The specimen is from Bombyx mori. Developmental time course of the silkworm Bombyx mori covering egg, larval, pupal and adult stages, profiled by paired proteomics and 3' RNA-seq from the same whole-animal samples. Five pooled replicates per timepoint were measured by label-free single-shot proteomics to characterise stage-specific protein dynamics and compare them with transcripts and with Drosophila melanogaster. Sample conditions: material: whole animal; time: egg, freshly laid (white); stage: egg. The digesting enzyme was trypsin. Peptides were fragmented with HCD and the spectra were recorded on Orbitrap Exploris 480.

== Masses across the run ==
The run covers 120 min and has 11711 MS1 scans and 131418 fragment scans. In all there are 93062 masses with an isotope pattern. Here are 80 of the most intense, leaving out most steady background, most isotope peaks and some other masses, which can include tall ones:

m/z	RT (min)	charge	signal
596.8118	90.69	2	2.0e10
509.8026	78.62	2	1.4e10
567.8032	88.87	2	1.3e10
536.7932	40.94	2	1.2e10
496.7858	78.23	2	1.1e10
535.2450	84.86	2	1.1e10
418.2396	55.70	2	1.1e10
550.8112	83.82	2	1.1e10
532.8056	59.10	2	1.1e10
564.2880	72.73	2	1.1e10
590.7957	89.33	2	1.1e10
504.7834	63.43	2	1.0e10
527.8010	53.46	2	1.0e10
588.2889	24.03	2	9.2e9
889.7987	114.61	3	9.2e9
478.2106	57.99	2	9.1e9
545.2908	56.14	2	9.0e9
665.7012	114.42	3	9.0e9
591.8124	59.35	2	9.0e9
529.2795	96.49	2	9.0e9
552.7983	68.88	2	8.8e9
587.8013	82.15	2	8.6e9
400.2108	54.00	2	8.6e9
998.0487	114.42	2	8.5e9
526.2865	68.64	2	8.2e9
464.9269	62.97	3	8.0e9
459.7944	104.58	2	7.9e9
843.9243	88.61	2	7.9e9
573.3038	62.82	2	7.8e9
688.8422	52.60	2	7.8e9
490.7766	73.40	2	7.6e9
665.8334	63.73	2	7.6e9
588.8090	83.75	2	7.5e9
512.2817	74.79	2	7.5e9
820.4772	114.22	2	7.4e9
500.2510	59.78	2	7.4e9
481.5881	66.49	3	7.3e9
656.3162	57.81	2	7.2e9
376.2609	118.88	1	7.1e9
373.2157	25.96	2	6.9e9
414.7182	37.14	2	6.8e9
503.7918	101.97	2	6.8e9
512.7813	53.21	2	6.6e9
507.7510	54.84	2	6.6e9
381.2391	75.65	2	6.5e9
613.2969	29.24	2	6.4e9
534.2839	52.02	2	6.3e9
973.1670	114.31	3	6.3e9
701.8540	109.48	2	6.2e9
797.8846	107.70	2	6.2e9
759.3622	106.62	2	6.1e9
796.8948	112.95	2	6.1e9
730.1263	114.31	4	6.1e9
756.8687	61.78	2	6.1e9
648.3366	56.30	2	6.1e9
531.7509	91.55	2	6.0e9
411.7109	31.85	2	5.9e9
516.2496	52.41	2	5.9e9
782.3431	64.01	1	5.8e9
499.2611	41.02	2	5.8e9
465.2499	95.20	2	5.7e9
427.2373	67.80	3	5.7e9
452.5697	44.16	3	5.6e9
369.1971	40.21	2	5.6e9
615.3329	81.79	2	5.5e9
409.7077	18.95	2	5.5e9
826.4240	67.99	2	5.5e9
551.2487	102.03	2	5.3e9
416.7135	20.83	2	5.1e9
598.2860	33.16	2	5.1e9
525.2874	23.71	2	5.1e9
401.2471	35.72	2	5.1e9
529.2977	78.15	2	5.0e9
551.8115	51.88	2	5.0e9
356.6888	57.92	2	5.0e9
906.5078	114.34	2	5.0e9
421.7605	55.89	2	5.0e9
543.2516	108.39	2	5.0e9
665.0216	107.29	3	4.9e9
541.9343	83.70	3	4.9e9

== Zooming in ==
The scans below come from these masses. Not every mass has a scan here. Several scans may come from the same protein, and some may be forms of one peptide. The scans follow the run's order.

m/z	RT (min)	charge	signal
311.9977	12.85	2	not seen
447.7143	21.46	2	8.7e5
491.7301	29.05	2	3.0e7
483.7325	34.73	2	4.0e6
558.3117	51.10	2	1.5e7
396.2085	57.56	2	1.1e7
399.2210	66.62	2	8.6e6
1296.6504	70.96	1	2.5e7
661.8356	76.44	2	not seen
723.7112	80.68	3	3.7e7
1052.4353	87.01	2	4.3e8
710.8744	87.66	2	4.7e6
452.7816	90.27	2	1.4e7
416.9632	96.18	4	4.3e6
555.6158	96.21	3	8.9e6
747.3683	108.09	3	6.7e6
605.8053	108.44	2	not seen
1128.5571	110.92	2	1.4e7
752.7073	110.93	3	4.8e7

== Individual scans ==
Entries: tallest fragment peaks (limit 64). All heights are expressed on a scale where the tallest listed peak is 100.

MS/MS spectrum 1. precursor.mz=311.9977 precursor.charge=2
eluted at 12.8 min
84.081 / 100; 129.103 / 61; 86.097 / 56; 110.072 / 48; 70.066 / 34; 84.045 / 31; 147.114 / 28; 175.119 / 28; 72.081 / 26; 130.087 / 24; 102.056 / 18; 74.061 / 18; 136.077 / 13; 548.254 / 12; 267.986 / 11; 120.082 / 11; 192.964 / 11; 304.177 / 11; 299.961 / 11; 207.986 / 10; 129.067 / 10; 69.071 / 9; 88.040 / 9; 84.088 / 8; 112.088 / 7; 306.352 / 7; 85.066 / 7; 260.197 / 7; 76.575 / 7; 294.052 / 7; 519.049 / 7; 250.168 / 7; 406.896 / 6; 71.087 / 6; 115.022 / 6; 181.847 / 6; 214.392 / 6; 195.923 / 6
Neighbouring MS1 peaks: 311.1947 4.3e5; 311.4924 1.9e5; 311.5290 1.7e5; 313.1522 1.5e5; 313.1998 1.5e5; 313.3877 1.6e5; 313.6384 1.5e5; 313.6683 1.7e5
Candidates: no peptide assigned

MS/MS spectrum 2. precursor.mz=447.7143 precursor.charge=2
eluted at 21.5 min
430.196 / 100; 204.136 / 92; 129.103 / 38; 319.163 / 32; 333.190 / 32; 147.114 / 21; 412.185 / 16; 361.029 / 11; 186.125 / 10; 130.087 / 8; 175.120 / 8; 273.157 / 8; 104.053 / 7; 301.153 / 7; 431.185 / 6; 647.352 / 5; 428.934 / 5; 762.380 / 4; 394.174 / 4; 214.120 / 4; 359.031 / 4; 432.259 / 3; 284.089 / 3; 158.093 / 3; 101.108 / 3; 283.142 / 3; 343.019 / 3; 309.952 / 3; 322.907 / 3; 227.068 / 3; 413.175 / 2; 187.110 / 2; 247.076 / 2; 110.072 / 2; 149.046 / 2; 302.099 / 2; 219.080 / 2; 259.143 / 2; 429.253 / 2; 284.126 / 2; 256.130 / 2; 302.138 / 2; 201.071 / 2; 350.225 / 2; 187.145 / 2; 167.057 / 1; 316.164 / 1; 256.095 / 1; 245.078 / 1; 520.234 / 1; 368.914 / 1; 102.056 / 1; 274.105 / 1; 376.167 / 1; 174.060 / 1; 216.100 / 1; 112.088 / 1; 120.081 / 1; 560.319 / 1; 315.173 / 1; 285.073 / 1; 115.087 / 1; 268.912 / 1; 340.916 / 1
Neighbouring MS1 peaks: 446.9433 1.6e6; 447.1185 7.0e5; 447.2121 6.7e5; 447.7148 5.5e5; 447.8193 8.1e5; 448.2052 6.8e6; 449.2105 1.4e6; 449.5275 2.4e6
Candidates:
1) MDSQVASR isolated at M+1 0.90
Source protein: a variant or close relative of Phenoloxidase subunit 1 (Q27451)
Fragment ions:
104.05 → imm M
112.09 → imm R-NH3
158.09 → y1-NH3
175.12 → y1
219.08 → a2
247.08 → b2
316.16 → y3-NH3
333.19 → y3
432.26 → y4
560.32 → y5
647.35 → y6
762.38 → y7

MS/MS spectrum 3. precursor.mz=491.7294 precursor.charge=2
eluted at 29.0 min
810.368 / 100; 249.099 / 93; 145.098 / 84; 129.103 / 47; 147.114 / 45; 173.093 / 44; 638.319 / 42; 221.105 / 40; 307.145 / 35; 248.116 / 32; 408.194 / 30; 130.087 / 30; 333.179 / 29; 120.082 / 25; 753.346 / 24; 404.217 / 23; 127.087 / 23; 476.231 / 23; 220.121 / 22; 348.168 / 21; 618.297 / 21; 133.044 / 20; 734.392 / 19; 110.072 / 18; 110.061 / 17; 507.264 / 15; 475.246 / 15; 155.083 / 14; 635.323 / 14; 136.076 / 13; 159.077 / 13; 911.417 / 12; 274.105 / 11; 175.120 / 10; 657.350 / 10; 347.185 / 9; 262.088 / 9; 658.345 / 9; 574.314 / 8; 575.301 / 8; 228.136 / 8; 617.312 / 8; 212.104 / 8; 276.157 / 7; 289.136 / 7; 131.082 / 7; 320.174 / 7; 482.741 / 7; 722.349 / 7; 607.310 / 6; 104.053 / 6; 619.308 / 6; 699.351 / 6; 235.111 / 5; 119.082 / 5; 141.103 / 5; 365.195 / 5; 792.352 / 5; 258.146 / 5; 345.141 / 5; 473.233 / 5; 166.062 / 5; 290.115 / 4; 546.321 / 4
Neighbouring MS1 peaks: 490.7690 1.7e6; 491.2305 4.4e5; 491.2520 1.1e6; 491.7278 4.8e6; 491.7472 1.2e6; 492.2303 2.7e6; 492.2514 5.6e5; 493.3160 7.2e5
Candidates:
1) ATGDFSAGEK 0.99
Source protein: Dipeptidyl peptidase 3 (101739960, A0A8R1WH64)
Fragment ions:
120.08 → imm F
129.10 → y1-H2O
130.09 → y1-NH3
131.08 → TG-CO internal
145.10 → a2
147.11 → y1
155.08 → b2-H2O
159.08 → TG internal
173.09 → b2
212.10 → b3-H2O
235.11 → FS internal
258.15 → y2-H2O
274.11 → TGD internal
276.16 → y2
333.18 → y3
345.14 → b4
404.22 → y4
473.23 → y5-H2O
638.32 → y6
753.35 → y7
792.35 → y8-H2O
810.37 → y8
911.42 → y9

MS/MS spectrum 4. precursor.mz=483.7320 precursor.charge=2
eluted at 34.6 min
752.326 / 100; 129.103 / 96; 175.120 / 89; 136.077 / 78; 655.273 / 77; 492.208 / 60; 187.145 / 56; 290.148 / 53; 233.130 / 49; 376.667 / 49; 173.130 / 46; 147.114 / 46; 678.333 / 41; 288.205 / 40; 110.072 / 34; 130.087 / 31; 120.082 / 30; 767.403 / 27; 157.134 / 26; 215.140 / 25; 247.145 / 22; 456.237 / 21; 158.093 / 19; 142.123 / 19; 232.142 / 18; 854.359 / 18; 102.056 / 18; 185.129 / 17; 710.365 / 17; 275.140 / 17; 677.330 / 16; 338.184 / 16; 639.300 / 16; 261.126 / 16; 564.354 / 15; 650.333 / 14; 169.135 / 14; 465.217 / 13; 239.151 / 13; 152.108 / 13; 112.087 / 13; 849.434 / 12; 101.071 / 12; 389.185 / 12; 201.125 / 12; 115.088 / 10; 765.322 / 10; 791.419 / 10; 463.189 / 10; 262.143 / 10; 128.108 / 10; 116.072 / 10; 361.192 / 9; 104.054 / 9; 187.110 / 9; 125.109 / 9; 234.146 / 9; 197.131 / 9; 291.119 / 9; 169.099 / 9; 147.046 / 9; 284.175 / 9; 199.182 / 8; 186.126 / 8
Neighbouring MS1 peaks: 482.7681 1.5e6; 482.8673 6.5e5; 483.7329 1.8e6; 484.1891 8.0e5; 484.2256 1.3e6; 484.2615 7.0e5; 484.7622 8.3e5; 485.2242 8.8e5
Candidates:
1) LTPYSDDR 0.98
Source protein: a variant or close relative of Phenoloxidase subunit 1 (Q27451)
Fragment ions:
112.09 → imm R-NH3
136.08 → imm Y
158.09 → y1-NH3
175.12 → y1
187.15 → a2
197.13 → b2-H2O
215.14 → b2
290.15 → y2
376.67 → y6++
463.19 → PYSD internal
492.21 → y4
655.27 → y5
752.33 → y6

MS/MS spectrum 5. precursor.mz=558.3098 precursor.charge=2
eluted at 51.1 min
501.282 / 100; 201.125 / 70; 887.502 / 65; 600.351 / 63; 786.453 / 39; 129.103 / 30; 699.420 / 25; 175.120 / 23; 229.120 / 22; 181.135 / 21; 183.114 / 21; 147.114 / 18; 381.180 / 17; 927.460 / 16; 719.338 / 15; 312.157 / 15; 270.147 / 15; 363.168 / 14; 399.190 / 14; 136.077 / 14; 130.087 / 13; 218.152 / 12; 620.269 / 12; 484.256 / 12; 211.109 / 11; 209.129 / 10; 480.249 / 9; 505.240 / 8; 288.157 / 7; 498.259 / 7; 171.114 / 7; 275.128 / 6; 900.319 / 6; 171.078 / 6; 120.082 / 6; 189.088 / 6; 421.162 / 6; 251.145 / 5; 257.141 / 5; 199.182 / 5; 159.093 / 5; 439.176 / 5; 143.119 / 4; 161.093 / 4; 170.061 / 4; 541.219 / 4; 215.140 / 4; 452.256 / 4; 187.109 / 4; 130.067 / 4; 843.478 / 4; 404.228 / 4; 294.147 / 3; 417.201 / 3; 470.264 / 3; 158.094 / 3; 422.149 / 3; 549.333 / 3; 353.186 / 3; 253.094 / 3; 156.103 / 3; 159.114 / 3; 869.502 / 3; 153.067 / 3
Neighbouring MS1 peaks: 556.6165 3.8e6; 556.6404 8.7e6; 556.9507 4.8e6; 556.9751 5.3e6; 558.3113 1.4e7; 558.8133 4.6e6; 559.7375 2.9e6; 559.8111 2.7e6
Candidates:
1) EVTSVVPTGAR 0.99
Source protein: a variant or close relative of Phenoloxidase subunit 1 (Q27451)
Fragment ions:
158.09 → y1-NH3
159.11 → SV-CO internal
161.09 → TS-CO internal
171.08 → TS-H2O internal
175.12 → y1
187.11 → SV internal
189.09 → TS internal
201.13 → a2
211.11 → b2-H2O
229.12 → b2
251.15 → y5++
270.15 → VTS-H2O internal
288.16 → VTS internal
312.16 → b3-H2O
399.19 → b4-H2O
404.23 → y4
417.20 → b4
484.26 → y5-NH3
498.26 → b5-H2O
501.28 → y5
600.35 → y6
699.42 → y7
786.45 → y8
887.50 → y9

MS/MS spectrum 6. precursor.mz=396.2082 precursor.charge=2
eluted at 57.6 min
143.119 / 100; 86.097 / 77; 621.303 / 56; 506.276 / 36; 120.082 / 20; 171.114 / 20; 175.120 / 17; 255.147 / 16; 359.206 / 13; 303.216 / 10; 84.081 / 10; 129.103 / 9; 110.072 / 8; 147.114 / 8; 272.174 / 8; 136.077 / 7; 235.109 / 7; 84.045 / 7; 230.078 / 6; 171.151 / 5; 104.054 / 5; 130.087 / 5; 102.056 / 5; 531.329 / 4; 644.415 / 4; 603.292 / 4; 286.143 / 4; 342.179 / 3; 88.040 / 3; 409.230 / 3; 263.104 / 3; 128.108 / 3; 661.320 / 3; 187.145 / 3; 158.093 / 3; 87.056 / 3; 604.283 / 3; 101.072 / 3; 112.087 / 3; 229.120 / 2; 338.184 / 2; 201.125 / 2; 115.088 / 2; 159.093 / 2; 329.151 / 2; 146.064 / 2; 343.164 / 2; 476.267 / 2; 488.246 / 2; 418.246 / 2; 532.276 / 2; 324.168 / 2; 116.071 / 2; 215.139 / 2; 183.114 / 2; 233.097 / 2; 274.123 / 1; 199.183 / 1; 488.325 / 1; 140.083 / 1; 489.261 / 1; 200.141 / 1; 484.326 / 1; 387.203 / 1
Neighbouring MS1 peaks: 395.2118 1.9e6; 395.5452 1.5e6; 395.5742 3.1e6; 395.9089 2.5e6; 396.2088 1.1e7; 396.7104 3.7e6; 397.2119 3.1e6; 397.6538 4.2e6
Candidates:
1) GLDFSPR 0.85
2) something else 0.15
Source protein: a variant or close relative of Phenoloxidase subunit 1 (Q27451)
Fragment ions:
86.10 → imm L/I
88.04 → imm D
112.09 → imm R-NH3
120.08 → imm F
143.12 → a2
158.09 → y1-NH3
171.11 → b2
175.12 → y1
201.13 → LD-CO internal
229.12 → LD internal
235.11 → FS internal
255.15 → y2-NH3
263.10 → DF internal
272.17 → y2
286.14 → b3
342.18 → y3-NH3
359.21 → y3
387.20 → precursor-H2O++
506.28 → y4
603.29 → y5-H2O
604.28 → y5-NH3
621.30 → y5

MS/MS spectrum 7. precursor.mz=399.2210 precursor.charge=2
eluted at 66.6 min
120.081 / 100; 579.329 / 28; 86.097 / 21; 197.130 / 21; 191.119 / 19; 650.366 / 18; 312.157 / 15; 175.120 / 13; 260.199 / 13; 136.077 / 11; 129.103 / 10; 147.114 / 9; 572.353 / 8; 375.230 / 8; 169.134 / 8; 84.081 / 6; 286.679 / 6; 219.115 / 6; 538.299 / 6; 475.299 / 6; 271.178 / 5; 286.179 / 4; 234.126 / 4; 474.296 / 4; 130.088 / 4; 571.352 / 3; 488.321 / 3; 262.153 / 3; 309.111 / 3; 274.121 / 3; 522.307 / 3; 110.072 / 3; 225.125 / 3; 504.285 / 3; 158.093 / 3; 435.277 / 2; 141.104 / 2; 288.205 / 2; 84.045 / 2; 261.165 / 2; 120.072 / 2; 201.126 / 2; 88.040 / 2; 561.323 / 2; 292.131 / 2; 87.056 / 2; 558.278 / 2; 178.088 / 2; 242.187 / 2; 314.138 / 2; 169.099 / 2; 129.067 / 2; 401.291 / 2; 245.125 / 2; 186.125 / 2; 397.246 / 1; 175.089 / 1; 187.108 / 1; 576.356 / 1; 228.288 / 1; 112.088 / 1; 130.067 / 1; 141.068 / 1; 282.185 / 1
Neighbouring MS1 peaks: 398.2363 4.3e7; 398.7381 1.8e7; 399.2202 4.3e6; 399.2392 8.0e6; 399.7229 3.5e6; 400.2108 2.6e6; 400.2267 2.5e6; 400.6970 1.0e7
Candidates:
1) FAGSFLR 0.99
Source protein: a variant or close relative of Phenoloxidase subunit 1 (Q27451)
Fragment ions:
86.10 → imm L/I
112.09 → imm R-NH3
120.08 → imm F
129.07 → AG internal
158.09 → y1-NH3
175.12 → y1
191.12 → a2
219.12 → b2
271.18 → y2-NH3
274.12 → GSF-H2O internal
288.21 → y2
292.13 → GSF internal
435.28 → y3
522.31 → y4
561.32 → y5-H2O
579.33 → y5
650.37 → y6

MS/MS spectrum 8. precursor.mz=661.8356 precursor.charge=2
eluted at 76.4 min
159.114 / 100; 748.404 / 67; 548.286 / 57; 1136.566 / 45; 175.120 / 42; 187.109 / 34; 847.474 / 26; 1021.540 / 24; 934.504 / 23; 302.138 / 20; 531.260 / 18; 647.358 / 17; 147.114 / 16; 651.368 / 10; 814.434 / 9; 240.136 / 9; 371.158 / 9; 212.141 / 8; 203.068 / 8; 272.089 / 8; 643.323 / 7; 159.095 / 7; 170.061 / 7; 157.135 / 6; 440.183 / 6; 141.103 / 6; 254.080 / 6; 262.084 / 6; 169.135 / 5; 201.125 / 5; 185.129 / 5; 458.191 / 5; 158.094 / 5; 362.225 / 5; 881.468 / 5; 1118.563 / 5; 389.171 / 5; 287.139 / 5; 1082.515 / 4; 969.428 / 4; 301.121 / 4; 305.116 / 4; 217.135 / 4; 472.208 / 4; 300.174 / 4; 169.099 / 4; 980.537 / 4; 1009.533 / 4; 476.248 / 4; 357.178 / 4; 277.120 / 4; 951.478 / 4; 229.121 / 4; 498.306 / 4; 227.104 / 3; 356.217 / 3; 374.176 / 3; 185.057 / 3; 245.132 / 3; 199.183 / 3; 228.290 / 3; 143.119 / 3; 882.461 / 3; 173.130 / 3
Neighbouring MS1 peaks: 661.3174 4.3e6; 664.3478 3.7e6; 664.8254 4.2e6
Candidates:
1) SVDSSVTVPFER 0.99
Source protein: a variant or close relative of Phenoloxidase subunit 1 (Q27451)
Fragment ions:
158.09 → y1-NH3
159.11 → a2
169.10 → b2-H2O
173.13 → VT-CO internal
175.12 → y1
185.06 → DS-H2O internal
187.11 → b2
201.13 → VT internal
203.07 → DS internal
217.14 → PF-CO internal
245.13 → PF internal
277.12 → FE internal
287.14 → y2-NH3
302.14 → b3
371.16 → b4-H2O
374.18 → PFE internal
389.17 → b4
458.19 → b5-H2O
531.26 → y4-NH3
548.29 → y4
647.36 → y5
748.40 → y6
847.47 → y7
934.50 → y8
1021.54 → y9
1118.56 → y10-H2O
1136.57 → y10

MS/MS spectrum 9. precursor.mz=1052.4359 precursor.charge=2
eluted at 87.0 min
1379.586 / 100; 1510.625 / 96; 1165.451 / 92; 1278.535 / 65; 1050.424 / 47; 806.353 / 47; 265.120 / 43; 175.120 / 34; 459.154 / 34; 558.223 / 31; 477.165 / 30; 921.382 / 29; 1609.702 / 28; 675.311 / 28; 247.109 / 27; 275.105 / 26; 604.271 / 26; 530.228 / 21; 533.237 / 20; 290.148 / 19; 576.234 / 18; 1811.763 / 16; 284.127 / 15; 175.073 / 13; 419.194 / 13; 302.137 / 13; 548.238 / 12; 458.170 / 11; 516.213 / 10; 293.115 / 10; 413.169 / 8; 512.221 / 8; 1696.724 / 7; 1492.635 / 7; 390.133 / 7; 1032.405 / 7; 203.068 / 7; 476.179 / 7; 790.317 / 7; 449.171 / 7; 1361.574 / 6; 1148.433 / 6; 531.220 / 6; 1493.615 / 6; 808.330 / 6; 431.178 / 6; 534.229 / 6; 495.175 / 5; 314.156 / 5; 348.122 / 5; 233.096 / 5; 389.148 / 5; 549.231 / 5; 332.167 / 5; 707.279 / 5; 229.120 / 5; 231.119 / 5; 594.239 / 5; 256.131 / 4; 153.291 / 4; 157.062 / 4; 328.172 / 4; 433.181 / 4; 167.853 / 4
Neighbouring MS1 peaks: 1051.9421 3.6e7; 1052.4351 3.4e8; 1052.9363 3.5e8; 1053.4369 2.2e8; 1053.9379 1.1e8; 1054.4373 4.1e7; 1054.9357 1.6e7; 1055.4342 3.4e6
Candidates: unassigned

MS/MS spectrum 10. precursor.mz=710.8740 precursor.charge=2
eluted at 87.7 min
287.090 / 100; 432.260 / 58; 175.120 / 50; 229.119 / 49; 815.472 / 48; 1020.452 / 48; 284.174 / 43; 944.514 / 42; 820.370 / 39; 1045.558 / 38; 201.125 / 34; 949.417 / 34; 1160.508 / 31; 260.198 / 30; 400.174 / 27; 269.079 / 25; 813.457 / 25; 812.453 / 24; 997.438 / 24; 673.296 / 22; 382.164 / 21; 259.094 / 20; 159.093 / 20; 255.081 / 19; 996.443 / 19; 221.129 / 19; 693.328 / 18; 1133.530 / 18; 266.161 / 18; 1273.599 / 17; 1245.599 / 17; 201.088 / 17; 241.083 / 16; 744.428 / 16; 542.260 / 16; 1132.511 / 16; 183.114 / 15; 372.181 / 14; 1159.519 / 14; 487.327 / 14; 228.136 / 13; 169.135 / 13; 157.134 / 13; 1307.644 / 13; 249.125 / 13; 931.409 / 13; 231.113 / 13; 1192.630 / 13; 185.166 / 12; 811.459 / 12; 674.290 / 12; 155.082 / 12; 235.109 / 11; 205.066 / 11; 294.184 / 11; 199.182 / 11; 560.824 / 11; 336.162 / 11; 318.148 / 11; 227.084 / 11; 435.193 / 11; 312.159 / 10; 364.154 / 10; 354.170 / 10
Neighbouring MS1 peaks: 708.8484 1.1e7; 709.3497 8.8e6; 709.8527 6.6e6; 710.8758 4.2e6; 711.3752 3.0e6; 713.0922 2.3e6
Candidates:
1) LDFTEAQENIIK 0.99
Source protein: Kinesin-like protein 14A (100145908, A1E130)
Fragment ions:
201.13 → a2
229.12 → b2
260.20 → y2
364.15 → DFT internal
487.33 → y4
744.43 → y6
815.47 → y7
944.51 → y8
1045.56 → y9
1192.63 → y10
1307.64 → y11

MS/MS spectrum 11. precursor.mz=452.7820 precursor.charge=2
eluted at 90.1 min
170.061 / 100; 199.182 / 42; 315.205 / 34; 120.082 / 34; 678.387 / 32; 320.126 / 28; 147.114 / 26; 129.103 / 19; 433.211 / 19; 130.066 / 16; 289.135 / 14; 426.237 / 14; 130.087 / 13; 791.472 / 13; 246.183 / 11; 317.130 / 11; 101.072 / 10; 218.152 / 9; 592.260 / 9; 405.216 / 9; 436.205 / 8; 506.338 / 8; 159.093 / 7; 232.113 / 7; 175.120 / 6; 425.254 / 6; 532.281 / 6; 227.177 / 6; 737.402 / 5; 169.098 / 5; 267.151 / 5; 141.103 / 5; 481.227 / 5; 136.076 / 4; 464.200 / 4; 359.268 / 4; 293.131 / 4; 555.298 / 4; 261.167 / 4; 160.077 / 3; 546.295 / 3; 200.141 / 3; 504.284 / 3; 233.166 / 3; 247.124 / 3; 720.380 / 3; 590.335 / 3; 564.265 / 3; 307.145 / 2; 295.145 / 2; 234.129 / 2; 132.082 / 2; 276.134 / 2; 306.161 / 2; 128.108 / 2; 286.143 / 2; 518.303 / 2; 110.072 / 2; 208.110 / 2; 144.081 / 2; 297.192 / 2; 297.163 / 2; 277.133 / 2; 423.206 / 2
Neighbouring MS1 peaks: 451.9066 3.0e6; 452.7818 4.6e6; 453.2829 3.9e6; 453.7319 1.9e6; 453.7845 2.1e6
Candidates:
1) IIGDFLVK 0.99
Source protein: Dipeptidyl peptidase 3 (101739960, A0A8R1WH64)
Fragment ions:
120.08 → imm F
129.10 → y1-H2O
130.09 → y1-NH3
147.11 → y1
199.18 → a2
227.18 → b2
246.18 → y2
286.14 → IGD internal
320.13 → GDF internal
359.27 → y3
433.21 → IGDF internal
506.34 → y4
518.30 → a5
546.30 → b5
678.39 → y6
791.47 → y7

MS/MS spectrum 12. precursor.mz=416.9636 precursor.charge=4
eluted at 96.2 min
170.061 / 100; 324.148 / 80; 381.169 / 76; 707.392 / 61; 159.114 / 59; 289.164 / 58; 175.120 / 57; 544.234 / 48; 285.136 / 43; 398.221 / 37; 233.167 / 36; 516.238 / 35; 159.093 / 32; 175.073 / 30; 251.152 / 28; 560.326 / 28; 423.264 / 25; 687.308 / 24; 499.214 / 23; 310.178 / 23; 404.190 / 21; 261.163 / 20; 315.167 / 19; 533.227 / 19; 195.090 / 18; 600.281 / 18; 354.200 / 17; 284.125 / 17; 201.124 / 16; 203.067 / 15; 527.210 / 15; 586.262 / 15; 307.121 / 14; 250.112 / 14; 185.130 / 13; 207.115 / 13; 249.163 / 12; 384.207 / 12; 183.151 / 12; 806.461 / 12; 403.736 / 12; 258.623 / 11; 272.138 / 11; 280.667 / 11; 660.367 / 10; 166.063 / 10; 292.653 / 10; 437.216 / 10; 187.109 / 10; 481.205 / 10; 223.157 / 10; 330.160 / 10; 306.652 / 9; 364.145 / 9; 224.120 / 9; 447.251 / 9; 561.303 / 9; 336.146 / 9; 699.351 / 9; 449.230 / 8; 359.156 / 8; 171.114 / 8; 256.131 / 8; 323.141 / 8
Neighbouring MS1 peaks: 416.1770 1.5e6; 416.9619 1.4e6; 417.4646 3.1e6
Candidates:
1) WHGYIDSVFHLYK 0.99
Source protein: a variant or close relative of Phenoloxidase subunit 1 (Q27451)
Fragment ions:
159.09 → imm W
280.67 → y4++
310.18 → y2
324.15 → b2
354.20 → y5++
381.17 → b3
384.21 → VFH internal
398.22 → FHL internal
403.74 → y6++
423.26 → y3
447.25 → y7++
516.24 → a4
544.23 → b4
560.33 → y4
561.30 → y9++
707.39 → y5
806.46 → y6

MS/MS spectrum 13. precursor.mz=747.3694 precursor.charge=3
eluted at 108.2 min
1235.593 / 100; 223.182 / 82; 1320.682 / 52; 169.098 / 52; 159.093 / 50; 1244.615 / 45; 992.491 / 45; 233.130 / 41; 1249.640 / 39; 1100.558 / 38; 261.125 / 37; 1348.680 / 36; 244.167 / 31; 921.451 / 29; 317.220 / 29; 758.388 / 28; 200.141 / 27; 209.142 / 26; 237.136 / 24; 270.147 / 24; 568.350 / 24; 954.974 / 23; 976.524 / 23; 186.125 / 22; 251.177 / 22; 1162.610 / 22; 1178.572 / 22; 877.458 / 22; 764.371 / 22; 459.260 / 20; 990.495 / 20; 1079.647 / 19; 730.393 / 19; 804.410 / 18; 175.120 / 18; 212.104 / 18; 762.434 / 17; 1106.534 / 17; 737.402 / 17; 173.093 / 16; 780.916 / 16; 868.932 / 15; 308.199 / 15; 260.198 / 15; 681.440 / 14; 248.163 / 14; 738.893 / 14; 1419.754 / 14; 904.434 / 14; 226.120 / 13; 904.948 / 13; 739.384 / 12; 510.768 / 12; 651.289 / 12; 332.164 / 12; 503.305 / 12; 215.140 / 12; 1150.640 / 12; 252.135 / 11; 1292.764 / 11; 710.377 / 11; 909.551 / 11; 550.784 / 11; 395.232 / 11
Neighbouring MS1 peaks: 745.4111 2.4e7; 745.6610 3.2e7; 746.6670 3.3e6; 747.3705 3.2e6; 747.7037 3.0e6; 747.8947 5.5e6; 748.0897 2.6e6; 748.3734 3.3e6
Candidates:
1) YPATAEGMVASWVDRFPNTK 0.99
Source protein: Dipeptidyl peptidase 3 (101739960, A0A8R1WH64)
Fragment ions:
159.09 → imm W
173.09 → y3-NH3++
233.13 → a2
248.16 → y2
252.14 → PAT-H2O internal
261.13 → b2
270.15 → PAT internal
332.16 → b3
459.26 → y4
710.38 → y12++
762.43 → y6
804.41 → y14++
868.93 → y15++
877.46 → y7
954.97 → y17++
976.52 → y8
990.50 → y18++
1162.61 → y9
1249.64 → y10
1320.68 → y11
1419.75 → y12

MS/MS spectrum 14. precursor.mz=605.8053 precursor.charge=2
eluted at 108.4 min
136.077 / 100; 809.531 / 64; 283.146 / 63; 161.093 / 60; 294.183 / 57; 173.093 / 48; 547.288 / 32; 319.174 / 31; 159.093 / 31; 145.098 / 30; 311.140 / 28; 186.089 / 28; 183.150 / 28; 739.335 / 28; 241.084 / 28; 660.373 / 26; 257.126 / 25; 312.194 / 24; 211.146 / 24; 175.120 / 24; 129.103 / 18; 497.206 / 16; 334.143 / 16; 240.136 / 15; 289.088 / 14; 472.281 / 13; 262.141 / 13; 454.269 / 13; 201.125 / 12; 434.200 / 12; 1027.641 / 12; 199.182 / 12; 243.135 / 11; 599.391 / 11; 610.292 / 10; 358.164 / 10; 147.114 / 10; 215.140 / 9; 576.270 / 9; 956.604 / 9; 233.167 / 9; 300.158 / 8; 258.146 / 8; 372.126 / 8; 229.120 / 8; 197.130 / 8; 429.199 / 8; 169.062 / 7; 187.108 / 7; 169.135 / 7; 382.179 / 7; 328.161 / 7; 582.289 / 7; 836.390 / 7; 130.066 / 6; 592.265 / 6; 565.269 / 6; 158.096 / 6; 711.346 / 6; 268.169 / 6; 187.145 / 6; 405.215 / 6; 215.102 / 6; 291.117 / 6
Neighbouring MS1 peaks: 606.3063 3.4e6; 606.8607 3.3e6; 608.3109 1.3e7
Candidates:
1) YFADLEPLTAA 0.99
Source protein: Dipeptidyl peptidase 3 (101739960, A0A8R1WH64)
Fragment ions:
136.08 → imm Y
161.09 → y2
262.14 → y3
283.15 → a2
294.18 → PLT-H2O internal
300.16 → ADL internal
311.14 → b2
312.19 → PLT internal
334.14 → FAD internal
358.16 → DLE internal
382.18 → b3
429.20 → ADLE internal
454.27 → y5-H2O
472.28 → y5
497.21 → b4
610.29 → b5
739.34 → b6
836.39 → b7

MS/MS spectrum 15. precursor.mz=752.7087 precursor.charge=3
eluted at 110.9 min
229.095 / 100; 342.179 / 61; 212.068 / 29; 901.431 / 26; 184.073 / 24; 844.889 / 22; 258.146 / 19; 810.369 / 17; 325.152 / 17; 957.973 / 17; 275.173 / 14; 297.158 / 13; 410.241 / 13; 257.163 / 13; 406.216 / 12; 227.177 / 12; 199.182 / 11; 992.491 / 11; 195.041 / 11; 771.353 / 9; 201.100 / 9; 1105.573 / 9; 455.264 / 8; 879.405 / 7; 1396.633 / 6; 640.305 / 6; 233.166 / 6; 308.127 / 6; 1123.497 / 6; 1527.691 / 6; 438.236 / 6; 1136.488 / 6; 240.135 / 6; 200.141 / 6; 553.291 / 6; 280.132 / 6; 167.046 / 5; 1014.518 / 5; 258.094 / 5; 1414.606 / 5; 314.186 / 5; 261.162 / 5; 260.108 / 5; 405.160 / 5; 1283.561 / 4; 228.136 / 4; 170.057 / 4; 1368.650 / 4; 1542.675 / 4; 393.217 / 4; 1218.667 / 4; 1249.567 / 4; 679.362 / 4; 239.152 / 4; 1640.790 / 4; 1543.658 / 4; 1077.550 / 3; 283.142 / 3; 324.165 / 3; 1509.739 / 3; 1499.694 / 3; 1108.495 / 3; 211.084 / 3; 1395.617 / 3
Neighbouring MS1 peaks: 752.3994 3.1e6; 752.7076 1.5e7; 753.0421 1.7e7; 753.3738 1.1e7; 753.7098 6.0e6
Candidates:
1) NNLLLFFDRPSEPC(cam)FMQK 0.99
Source protein: Phenoloxidase subunit 1 (Q27451)
Fragment ions:
199.18 → LL-CO internal
200.14 → NL-CO internal
201.10 → a2
211.08 → b2-H2O
212.07 → b2-NH3
227.18 → LL internal
228.14 → NL internal
229.10 → b2
233.17 → LF-CO internal
257.16 → y2-H2O
258.09 → PC(cam) internal
258.15 → y2-NH3
260.11 → MQ internal
261.16 → LF internal
275.17 → y2
314.19 → a3
324.17 → b3-H2O
325.15 → b3-NH3
342.18 → b3
405.16 → PC(cam)F internal
406.22 → y3
438.24 → b4-NH3
455.26 → b4
640.31 → y10++
771.35 → y12++
810.37 → y6
844.89 → y13++
901.43 → y14++
957.97 → y15++
1014.52 → y16++
1123.50 → y9

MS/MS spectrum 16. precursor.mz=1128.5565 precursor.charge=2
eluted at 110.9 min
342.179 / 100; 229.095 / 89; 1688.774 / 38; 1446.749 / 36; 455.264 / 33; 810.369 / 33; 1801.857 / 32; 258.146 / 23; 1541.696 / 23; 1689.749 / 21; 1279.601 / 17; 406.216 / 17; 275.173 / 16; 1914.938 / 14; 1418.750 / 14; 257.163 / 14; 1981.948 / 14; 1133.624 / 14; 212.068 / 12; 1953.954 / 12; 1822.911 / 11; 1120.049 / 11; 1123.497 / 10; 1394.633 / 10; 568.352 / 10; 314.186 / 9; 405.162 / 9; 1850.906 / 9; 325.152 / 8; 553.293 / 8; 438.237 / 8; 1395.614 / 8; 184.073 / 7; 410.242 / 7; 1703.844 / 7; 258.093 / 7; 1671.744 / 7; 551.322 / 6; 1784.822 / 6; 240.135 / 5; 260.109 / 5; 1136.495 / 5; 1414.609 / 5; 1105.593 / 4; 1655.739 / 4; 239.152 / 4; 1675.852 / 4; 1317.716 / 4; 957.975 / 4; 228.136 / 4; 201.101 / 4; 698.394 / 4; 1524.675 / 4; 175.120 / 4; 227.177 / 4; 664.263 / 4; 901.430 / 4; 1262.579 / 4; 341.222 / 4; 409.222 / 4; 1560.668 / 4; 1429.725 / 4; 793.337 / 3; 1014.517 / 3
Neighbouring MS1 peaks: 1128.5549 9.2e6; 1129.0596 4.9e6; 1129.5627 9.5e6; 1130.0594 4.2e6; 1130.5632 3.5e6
The same neutral mass as scan 15, at another charge and at about the same time. Shared peaks include that scan's b4, y2, y3, y6, y9, y14++, y15++ and y16++.
Candidates:
1) NNLLLFFDRPSEPC(cam)FMQK 0.99
Source protein: Phenoloxidase subunit 1 (Q27451)
Fragment ions:
201.10 → a2
212.07 → b2-NH3
227.18 → LL internal
228.14 → NL internal
229.10 → b2
257.16 → y2-H2O
258.09 → PC(cam) internal
258.15 → y2-NH3
260.11 → MQ internal
275.17 → y2
314.19 → a3
325.15 → b3-NH3
341.22 → NLL internal
342.18 → b3
405.16 → PC(cam)F internal
406.22 → y3
438.24 → b4-NH3
455.26 → b4
551.32 → b5-NH3
553.29 → y4
568.35 → b5
664.26 → PC(cam)FMQ internal
698.39 → b6-NH3
793.34 → y6-NH3
810.37 → y6
901.43 → y14++
957.98 → y15++
1014.52 → y16++
1120.05 → precursor-NH3++
1123.50 → y9
1133.62 → b9
1262.58 → y10-NH3
1279.60 → y10
1317.72 → b11
1394.63 → y11
1418.75 → a12
1429.73 → b12-NH3
1446.75 → b12
1524.68 → y12-NH3
1541.70 → y12
1671.74 → y13-NH3
1675.85 → a14
1688.77 → y13
1703.84 → b14
1784.82 → y14-NH3
1801.86 → y14
1822.91 → a15
1850.91 → b15
1914.94 → y15
1953.95 → a16
1981.95 → b16

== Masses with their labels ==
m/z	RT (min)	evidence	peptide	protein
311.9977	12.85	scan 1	no label	-
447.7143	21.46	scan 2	MDSQVASR isolated at M+1	a variant or close relative of Phenoloxidase subunit 1 (Q27451)
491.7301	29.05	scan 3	ATGDFSAGEK	Dipeptidyl peptidase 3 (A0A8R1WH64)
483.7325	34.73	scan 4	LTPYSDDR	a variant or close relative of Phenoloxidase subunit 1 (Q27451)
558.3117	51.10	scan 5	EVTSVVPTGAR	a variant or close relative of Phenoloxidase subunit 1 (Q27451)
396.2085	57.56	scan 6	GLDFSPR	a variant or close relative of Phenoloxidase subunit 1 (Q27451)
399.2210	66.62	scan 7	FAGSFLR	a variant or close relative of Phenoloxidase subunit 1 (Q27451)
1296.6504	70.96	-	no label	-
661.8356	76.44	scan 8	SVDSSVTVPFER	a variant or close relative of Phenoloxidase subunit 1 (Q27451)
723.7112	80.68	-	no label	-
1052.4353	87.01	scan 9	no label	-
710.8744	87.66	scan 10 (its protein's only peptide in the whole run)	LDFTEAQENIIK	Kinesin-like protein 14A (A1E130) (rests on one peptide)
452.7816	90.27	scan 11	IIGDFLVK	Dipeptidyl peptidase 3 (A0A8R1WH64)
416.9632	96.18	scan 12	WHGYIDSVFHLYK	a variant or close relative of Phenoloxidase subunit 1 (Q27451)
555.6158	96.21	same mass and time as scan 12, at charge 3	WHGYIDSVFHLYK	a variant or close relative of Phenoloxidase subunit 1 (Q27451)
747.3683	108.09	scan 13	YPATAEGMVASWVDRFPNTK	Dipeptidyl peptidase 3 (A0A8R1WH64)
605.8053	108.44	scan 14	YFADLEPLTAA	Dipeptidyl peptidase 3 (A0A8R1WH64)
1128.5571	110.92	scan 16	NNLLLFFDRPSEPC(cam)FMQK	Phenoloxidase subunit 1 (Q27451)
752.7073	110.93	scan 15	NNLLLFFDRPSEPC(cam)FMQK	Phenoloxidase subunit 1 (Q27451)

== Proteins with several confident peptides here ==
- Scans 2, 4, 5, 6, 7, 8, 12, 15 and 16: 8 peptides of Phenoloxidase subunit 1 (Q27451) or of its close relatives.
- Scans 3, 11, 13 and 14: 4 peptides of Dipeptidyl peptidase 3 (101739960, A0A8R1WH64). These scans cover residues 654-661, 667-676, 722-741 and 756-766 of its 766 residues.